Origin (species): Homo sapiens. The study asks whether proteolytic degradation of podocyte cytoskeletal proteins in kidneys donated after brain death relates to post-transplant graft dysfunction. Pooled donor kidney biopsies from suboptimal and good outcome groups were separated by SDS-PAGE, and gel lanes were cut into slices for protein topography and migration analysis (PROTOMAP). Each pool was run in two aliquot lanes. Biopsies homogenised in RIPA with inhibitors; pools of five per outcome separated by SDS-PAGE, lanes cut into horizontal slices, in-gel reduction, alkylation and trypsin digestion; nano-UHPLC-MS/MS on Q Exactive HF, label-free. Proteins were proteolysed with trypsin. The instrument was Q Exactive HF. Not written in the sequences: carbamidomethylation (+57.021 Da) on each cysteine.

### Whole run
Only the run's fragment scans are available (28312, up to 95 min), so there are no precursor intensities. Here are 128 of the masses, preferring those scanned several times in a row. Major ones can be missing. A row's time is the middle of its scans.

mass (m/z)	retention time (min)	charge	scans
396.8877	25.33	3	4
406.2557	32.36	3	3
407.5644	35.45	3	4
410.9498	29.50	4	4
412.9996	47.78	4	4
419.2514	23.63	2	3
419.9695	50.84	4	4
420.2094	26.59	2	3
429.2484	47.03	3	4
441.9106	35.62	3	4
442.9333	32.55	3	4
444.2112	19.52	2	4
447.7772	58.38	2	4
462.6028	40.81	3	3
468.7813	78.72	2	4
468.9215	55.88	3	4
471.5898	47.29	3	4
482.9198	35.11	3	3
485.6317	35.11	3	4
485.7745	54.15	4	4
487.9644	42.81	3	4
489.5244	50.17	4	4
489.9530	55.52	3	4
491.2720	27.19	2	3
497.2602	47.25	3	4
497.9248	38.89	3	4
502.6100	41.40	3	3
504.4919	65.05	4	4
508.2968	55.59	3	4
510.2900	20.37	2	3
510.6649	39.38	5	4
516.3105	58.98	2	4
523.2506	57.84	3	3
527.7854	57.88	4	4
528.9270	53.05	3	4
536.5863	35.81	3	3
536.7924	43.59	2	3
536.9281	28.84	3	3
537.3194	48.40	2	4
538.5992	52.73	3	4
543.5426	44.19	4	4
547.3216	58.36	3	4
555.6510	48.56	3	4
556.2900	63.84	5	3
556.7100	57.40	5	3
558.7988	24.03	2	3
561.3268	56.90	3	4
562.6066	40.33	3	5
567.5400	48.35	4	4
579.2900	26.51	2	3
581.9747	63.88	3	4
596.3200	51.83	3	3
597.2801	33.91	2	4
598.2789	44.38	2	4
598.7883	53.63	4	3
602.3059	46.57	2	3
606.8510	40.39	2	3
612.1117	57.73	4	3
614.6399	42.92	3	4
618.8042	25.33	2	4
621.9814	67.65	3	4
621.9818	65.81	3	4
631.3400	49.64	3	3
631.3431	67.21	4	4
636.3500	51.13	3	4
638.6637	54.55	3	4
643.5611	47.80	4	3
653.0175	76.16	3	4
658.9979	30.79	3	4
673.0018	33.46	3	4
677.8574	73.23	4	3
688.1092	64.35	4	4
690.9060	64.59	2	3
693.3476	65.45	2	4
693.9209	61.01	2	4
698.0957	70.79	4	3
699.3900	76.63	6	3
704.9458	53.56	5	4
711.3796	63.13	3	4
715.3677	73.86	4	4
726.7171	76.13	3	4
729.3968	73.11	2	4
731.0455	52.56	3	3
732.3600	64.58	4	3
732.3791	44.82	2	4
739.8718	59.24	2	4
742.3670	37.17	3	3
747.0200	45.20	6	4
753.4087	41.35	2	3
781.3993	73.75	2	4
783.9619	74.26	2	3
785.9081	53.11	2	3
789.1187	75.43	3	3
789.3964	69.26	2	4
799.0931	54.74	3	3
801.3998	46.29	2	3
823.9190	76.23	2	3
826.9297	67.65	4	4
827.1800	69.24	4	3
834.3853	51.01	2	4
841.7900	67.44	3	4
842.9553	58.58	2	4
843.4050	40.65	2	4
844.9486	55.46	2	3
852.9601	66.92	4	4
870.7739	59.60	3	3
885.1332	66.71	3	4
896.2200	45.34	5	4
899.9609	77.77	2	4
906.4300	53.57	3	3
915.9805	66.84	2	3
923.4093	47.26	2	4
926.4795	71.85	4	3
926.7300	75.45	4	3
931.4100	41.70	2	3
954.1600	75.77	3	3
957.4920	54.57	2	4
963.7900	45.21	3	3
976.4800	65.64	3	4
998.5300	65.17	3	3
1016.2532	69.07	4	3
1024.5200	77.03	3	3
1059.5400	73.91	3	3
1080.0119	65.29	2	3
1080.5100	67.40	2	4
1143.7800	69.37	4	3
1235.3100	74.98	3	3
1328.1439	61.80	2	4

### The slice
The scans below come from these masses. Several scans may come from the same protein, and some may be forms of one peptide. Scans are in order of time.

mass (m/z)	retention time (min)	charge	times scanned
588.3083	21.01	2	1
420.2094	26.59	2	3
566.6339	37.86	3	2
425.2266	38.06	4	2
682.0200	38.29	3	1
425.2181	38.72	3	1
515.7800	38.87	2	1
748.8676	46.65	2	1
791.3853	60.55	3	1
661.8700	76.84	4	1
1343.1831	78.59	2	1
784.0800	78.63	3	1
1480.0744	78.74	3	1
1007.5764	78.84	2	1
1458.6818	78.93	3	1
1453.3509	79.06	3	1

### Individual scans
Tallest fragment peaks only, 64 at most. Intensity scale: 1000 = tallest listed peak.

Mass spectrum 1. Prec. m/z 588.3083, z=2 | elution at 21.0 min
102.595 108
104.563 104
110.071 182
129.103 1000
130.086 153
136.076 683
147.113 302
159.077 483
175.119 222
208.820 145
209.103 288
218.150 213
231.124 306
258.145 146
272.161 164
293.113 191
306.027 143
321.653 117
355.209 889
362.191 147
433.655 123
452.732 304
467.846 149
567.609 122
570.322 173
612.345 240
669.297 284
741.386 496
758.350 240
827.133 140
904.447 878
Peptide call: TGIYEEKHAK - very high
Protein: Calnexin (CANX, P27824)
Ions assigned:
* 147.11 = y1
* 218.15 = y2
* 355.21 = y3
* 612.35 = y5
* 741.39 = y6
* 904.45 = y7
* 452.73 = y7^2
* 159.08 = b2
* 272.16 = b3
* 129.10 = y1-H2O
* 130.09 = y1-NH3
* 362.19 = y6-H2O^2
* 209.10 = internal-HA
* 258.15 = internal-EK
* 293.11 = internal-YE
* 110.07 = immonium H
* 136.08 = immonium Y

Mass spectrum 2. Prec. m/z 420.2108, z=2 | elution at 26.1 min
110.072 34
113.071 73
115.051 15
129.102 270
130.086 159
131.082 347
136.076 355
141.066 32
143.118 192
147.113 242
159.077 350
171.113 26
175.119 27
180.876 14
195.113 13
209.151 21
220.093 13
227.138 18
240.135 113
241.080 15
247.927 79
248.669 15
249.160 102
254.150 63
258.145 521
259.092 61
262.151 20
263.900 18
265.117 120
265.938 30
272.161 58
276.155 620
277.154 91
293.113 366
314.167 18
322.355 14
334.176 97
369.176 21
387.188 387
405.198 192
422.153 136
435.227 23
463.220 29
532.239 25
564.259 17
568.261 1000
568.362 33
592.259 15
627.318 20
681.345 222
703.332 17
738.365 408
Relative to scan 1, this peptide measures about 336.20 Da lighter. Shared peaks include that scan's b2, b3 and y1. Moved by the same mass: that scan's y5 to 276.16 (y2 here), y6 to 405.20 (y3 here), y7 to 568.26 (y4 here).
Peptide call: TGIYEEK - very high
Protein: Calnexin (CANX, P27824)
Ions assigned:
* 147.11 = y1
* 276.16 = y2
* 405.20 = y3
* 568.26 = y4
* 681.35 = y5
* 738.37 = y6
* 159.08 = b2
* 272.16 = b3
* 435.23 = b4
* 129.10 = y1-H2O
* 130.09 = y1-NH3
* 258.15 = y2-H2O
* 387.19 = y3-H2O
* 141.07 = b2-H2O
* 254.15 = b3-H2O
* 131.08 = a2
* 143.12 = internal-GI-CO
* 171.11 = internal-GI
* 241.08 = internal-EE-H2O
* 249.16 = internal-IY-CO
* 259.09 = internal-EE
* 265.12 = internal-YE-CO
* 277.15 = internal-IY
* 293.11 = internal-YE
* 334.18 = internal-GIY
* 422.15 = internal-YEE
* 463.22 = internal-GIYE
* 136.08 = immonium Y

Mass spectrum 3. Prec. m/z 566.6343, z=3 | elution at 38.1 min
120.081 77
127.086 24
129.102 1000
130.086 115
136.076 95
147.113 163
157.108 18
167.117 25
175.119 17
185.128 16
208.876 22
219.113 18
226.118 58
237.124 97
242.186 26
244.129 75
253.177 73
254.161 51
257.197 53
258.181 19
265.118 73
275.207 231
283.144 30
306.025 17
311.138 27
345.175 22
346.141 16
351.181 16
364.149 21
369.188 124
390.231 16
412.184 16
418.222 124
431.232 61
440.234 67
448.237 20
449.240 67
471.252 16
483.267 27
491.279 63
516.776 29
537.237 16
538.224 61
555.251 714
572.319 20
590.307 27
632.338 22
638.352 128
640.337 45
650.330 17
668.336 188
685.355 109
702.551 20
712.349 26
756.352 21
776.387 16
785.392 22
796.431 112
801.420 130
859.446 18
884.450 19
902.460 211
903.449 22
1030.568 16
Peptide call: RPDADLKTYFTDKK - very high
Protein: Calnexin (CANX, P27824)
Ions assigned:
* 147.11 = y1
* 275.21 = y2
* 390.23 = y3
* 491.28 = y4
* 638.35 = y5
* 801.42 = y6
* 902.46 = y7
* 1030.57 = y8
* 572.32 = y9^2
* 254.16 = b2
* 369.19 = b3
* 440.23 = b4
* 555.25 = b5
* 668.34 = b6
* 796.43 = b7
* 449.24 = b8^2
* 712.35 = b12^2
* 776.39 = b13^2
* 129.10 = y1-H2O
* 130.09 = y1-NH3
* 257.20 = y2-H2O
* 258.18 = y2-NH3
* 884.45 = y7-H2O
* 351.18 = b3-H2O
* 537.24 = b5-H2O
* 538.22 = b5-NH3
* 650.33 = b6-H2O
* 640.34 = a6
* 237.12 = internal-TY-CO
* 242.19 = internal-LK
* 244.13 = internal-DK
* 265.12 = internal-TY
* 283.14 = internal-YF-CO
* 311.14 = internal-YF
* 345.18 = internal-TDK
* 346.14 = internal-FTD-H2O
* 364.15 = internal-FTD
* 412.18 = internal-TYF
* 120.08 = immonium F
* 136.08 = immonium Y

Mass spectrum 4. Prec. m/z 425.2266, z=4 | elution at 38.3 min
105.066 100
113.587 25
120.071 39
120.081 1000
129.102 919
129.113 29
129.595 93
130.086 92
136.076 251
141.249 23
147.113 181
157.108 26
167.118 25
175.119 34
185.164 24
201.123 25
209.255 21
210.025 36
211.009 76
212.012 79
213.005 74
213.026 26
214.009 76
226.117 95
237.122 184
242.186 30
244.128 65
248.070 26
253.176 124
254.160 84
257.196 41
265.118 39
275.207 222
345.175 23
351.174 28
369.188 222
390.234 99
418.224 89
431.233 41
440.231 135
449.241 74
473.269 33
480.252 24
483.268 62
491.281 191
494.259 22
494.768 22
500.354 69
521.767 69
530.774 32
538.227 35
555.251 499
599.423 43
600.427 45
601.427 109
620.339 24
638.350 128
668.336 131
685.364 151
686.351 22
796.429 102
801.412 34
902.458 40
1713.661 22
Same neutral mass as scan 3, at another charge and at about the same time. Shared peaks include that scan's b8^2, y1, y2, y3, y4, y5, y6 and y7.
Peptide call: RPDADLKTYFTDKK - very high
Protein: Calnexin (CANX, P27824)
Ions assigned:
* 147.11 = y1
* 275.21 = y2
* 390.23 = y3
* 491.28 = y4
* 638.35 = y5
* 801.41 = y6
* 902.46 = y7
* 254.16 = b2
* 369.19 = b3
* 555.25 = b5
* 668.34 = b6
* 796.43 = b7
* 449.24 = b8^2
* 530.77 = b9^2
* 129.10 = y1-H2O
* 130.09 = y1-NH3
* 257.20 = y2-H2O
* 129.60 = y2-NH3^2
* 473.27 = y4-H2O
* 620.34 = y5-H2O
* 351.17 = b3-H2O
* 538.23 = b5-NH3
* 521.77 = b9-H2O^2
* 129.11 = a1
* 237.12 = internal-TY-CO
* 242.19 = internal-LK
* 244.13 = internal-DK
* 265.12 = internal-TY
* 345.18 = internal-TDK
* 120.08 = immonium F
* 136.08 = immonium Y

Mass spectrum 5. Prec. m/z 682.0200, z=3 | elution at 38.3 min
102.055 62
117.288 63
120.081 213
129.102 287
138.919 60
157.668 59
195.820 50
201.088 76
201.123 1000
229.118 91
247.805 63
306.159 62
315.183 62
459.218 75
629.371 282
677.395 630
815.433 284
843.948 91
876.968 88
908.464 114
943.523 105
Peptide call: DIEAM[+15.9949]DPSILKGEPATGKR - high
Protein: Vesicle-fusing ATPase (NSF, P46459)
Ions assigned:
* 629.37 = y6
* 815.43 = y8
* 943.52 = y9
* 677.40 = y13^2
* 843.95 = y16^2
* 908.46 = y17^2
* 229.12 = b2
* 201.12 = a2
* 201.09 = internal-EA
* 102.06 = immonium E

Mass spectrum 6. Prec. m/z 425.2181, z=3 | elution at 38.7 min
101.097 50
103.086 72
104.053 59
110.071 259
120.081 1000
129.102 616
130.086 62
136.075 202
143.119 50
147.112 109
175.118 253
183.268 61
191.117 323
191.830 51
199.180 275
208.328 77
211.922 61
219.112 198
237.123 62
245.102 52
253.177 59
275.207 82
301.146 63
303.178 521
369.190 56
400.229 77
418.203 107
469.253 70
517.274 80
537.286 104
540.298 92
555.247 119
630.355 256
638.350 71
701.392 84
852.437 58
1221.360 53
Peptide call: KDRHEASGFAR - high
Protein: Splicing factor 45 (RBM17, Q96I25)
Ions assigned:
* 175.12 = y1
* 400.23 = b3
* 537.29 = b4
* 369.19 = b6^2
* 110.07 = immonium H
* 120.08 = immonium F

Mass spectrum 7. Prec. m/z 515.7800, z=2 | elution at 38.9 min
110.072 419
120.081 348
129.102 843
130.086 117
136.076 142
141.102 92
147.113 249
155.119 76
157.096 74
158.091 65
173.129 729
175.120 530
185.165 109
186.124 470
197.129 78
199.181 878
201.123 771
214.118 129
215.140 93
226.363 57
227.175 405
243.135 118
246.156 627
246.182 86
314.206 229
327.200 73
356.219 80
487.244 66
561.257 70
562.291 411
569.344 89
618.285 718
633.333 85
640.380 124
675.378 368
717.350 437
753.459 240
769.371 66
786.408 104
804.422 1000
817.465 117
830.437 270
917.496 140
Peptide call: SLLVGAEDAR - very high
Protein: BBSome complex member BBS2 (BBS2, Q9BXC9)
Ions assigned:
* 175.12 = y1
* 246.16 = y2
* 561.26 = y5
* 618.29 = y6
* 717.35 = y7
* 830.44 = y8
* 201.12 = b2
* 314.21 = b3
* 158.09 = y1-NH3
* 173.13 = a2
Further peaks fit a co-eluting peptide: ILELSTQAR/2 at m/z 515.80, with b2 227.18, b3 356.22, y5 562.29, y6 675.38, y7 804.42

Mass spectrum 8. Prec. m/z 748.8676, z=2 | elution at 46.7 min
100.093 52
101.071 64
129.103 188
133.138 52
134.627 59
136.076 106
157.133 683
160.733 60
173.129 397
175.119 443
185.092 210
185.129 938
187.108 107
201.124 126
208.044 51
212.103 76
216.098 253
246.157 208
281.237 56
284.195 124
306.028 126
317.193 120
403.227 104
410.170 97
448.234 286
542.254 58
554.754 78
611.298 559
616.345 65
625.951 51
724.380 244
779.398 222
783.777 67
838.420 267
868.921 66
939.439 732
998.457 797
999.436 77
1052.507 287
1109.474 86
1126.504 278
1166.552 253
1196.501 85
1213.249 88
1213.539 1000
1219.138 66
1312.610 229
Peptide call: ALVSQCNLYMAAR - high
Protein: Cysteine--tRNA ligase, cytoplasmic (CARS1, P49589)
Ions assigned:
* 175.12 = y1
* 246.16 = y2
* 317.19 = y3
* 448.23 = y4
* 611.30 = y5
* 724.38 = y6
* 838.42 = y7
* 998.46 = y8
* 1126.50 = y9
* 1213.54 = y10
* 1312.61 = y11
* 185.13 = b2
* 284.20 = b3
* 1109.47 = y9-NH3
* 1196.50 = y10-NH3
* 157.13 = a2
* 187.11 = internal-VS
* 216.10 = internal-SQ
* 101.07 = immonium Q
* 136.08 = immonium Y

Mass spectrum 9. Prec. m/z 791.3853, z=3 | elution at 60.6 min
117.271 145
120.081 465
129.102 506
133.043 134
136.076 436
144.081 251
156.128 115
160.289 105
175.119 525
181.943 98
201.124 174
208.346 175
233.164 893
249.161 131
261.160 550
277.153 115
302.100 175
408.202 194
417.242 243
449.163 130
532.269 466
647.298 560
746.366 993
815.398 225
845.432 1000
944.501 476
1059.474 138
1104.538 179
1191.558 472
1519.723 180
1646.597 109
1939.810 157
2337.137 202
Peptide call: IFDDAYKSQLSCVVVDDIER - very high
Protein: Vesicle-fusing ATPase (NSF, P46459)
Ions assigned:
* 175.12 = y1
* 417.24 = y3
* 532.27 = y4
* 647.30 = y5
* 746.37 = y6
* 845.43 = y7
* 944.50 = y8
* 1104.54 = y9
* 1191.56 = y10
* 1519.72 = y13
* 261.16 = b2
* 233.16 = a2
* 201.12 = internal-LS
* 302.10 = internal-DDA
* 449.16 = internal-FDDA
* 120.08 = immonium F
* 133.04 = immonium C(cam)
* 136.08 = immonium Y

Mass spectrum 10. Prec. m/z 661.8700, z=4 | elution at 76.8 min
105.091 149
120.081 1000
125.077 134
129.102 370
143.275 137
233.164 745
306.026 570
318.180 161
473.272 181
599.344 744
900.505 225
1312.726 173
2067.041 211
Peptide call: LFGLLVKDIEAMDPSILKGEPATGK as its M+2 isotope - low
Protein: Vesicle-fusing ATPase (NSF, P46459), if the peptide is right
Ions assigned:
* 473.27 = y5
* 900.51 = y9
* 599.34 = y12^2
* 1312.73 = y13
* 318.18 = b3
* 129.10 = y1-H2O
* 233.16 = a2
* 120.08 = immonium F

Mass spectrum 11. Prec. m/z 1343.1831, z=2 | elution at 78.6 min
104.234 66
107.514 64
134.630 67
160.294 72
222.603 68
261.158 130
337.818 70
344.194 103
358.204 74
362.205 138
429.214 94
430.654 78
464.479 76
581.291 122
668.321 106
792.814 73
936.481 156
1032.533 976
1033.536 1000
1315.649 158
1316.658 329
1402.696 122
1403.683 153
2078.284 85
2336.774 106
Peptide call: LFTAPTFTGSFLSPWPPAVTDASFK - high
Protein: Sphingomyelin phosphodiesterase 4 (SMPD4, Q9NXE4)
Ions assigned:
* 668.32 = y6
* 1032.53 = y10
* 1315.65 = y12
* 1402.70 = y13
* 261.16 = b2
* 362.21 = b3
* 936.48 = b9
* 344.19 = b3-H2O
* 581.29 = internal-PPAVTD
* 1033.54 = y10+i

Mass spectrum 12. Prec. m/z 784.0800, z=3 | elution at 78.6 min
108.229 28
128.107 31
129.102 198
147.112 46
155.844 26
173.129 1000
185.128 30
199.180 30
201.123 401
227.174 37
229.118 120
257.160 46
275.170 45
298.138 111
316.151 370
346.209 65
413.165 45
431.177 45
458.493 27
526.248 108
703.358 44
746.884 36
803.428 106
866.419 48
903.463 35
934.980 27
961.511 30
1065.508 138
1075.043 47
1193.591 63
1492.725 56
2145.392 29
Peptide call: unidentified

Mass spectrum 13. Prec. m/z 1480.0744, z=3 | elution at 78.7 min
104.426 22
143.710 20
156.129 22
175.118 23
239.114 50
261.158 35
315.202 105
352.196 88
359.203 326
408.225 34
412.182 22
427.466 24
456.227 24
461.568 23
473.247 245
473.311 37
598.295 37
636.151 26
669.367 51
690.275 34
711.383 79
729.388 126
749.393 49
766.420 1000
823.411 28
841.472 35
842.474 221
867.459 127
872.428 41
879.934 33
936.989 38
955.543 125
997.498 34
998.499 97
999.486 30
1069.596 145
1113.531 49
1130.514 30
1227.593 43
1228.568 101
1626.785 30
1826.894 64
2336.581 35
Peptide call: THLYTLILNPDNSFEILVDQSVVNSGNLLN[+0.9840]DMTPPVNPSR - low; or THLYTLILNPDNSFEILVDQSVVNSGN[+0.9840]LLNDMTPPVNPSR - very low; or THLYTLILNPDNSFEILVDQSVVN[+0.9840]SGNLLNDMTPPVNPSR - very low; or THLYTLILNPDNSFEILVDQSVVNSGNLLNDMTPPVNPSR as its M+1 isotope - very low
Protein: Calnexin (CANX, P27824)
Ions assigned, taking the likeliest candidate:
* 175.12 = y1
* 359.20 = y3
* 473.25 = y4
* 669.37 = y6
* 766.42 = y7
* 867.46 = y8
* 998.50 = y9
* 1113.53 = y10
* 1228.57 = y11
* 1826.89 = y17
* 1227.59 = y23^2
* 239.11 = b2
* 352.20 = b3
* 729.39 = b6
* 842.47 = b7
* 955.54 = b8
* 1069.60 = b9
* 879.93 = b15^2
* 456.23 = y4-NH3
* 749.39 = y7-NH3
* 598.30 = b5-H2O
* 711.38 = b6-H2O
* 408.23 = internal-PPVN
* 690.28 = internal-PDNSFE

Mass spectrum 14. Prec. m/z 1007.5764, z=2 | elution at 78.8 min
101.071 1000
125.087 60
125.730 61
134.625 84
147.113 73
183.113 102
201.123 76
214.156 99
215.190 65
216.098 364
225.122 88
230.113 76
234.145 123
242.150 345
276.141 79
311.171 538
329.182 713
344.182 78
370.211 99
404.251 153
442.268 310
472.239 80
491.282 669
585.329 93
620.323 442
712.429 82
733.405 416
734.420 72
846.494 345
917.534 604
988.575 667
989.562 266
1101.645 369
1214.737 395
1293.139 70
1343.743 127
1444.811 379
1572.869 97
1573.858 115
Peptide call: LSQLQTELLAALLESGLSK - very high
Protein: Hepatocyte nuclear factor 1-alpha (HNF1A, P20823)
Ions assigned:
* 147.11 = y1
* 234.15 = y2
* 404.25 = y4
* 491.28 = y5
* 620.32 = y6
* 733.41 = y7
* 846.49 = y8
* 917.53 = y9
* 988.58 = y10
* 1101.65 = y11
* 1214.74 = y12
* 1444.81 = y14
* 1572.87 = y15
* 201.12 = b2
* 329.18 = b3
* 442.27 = b4
* 183.11 = b2-H2O
* 311.17 = b3-H2O
* 214.16 = internal-QL-CO
* 216.10 = internal-SQ
* 230.11 = internal-QT
* 242.15 = internal-QL
* 344.18 = internal-TEL
* 370.21 = internal-QLQ
* 472.24 = internal-LQTE
* 101.07 = immonium Q

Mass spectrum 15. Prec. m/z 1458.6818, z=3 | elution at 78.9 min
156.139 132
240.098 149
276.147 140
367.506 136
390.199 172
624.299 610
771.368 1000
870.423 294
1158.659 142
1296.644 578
Peptide call: SIDSNPYDTDKM[+15.9949]AAEFIQQFNNQAFSVGQQLVFSFNEK - low
Protein: Vesicle-fusing ATPase (NSF, P46459), if the peptide is right
Ions assigned:
* 390.20 = y3
* 624.30 = y5
* 771.37 = y6
* 1296.64 = y11

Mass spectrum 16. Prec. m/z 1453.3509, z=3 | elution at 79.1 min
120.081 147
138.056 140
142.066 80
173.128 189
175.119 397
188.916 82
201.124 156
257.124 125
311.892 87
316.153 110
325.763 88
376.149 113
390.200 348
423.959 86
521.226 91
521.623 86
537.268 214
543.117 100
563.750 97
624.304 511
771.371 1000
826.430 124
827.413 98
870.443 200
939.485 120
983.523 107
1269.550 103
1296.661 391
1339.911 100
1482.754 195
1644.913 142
Peptide call: SIDSNPYDTDKMAAEFIQQFNNQAFSVGQQLVFSFNEK - high
Protein: Vesicle-fusing ATPase (NSF, P46459)
Ions assigned:
* 390.20 = y3
* 537.27 = y4
* 624.30 = y5
* 771.37 = y6
* 870.44 = y7
* 983.52 = y8
* 1296.66 = y11
* 1482.75 = y13
* 201.12 = b2
* 316.15 = b3
* 173.13 = a2
* 257.12 = internal-QQ
* 376.15 = internal-PYD
* 120.08 = immonium F

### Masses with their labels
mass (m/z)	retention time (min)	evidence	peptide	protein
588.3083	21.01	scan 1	TGIYEEKHAK	CANX
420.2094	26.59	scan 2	TGIYEEK	CANX
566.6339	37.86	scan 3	RPDADLKTYFTDKK	CANX
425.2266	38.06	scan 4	RPDADLKTYFTDKK	CANX
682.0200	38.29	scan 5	DIEAM[+15.9949]DPSILKGEPATGKR	NSF
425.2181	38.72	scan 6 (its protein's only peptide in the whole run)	KDRHEASGFAR	RBM17 (rests on one peptide)
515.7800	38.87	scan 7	SLLVGAEDAR	BBS2
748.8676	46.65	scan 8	ALVSQCNLYMAAR	CARS1
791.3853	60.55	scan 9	IFDDAYKSQLSCVVVDDIER	NSF
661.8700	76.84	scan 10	LFGLLVKDIEAMDPSILKGEPATGK as its M+2 isotope (uncertain)	NSF, if the peptide is right
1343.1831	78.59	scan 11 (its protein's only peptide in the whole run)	LFTAPTFTGSFLSPWPPAVTDASFK	SMPD4 (rests on one peptide)
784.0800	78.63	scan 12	unlabelled	-
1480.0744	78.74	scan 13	THLYTLILNPDNSFEILVDQSVVNSGNLLN[+0.9840]DMTPPVNPSR (modification uncertain)	CANX
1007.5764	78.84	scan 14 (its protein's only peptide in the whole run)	LSQLQTELLAALLESGLSK	HNF1A (rests on one peptide)
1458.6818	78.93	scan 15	SIDSNPYDTDKM[+15.9949]AAEFIQQFNNQAFSVGQQLVFSFNEK (uncertain)	NSF, if the peptide is right
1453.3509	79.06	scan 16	SIDSNPYDTDKMAAEFIQQFNNQAFSVGQQLVFSFNEK	NSF

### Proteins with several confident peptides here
- Scans 1, 2, 3, 4 and 13: 4 peptides of Calnexin (CANX, P27824). These scans cover residues 211-274 of its 592 residues.
- Scans 5, 9 and 16: 3 peptides of Vesicle-fusing ATPase (NSF, P46459). These scans cover residues 106-143, 151-169 and 588-607 of its 744 residues. Scans 10 and 15 may belong here too.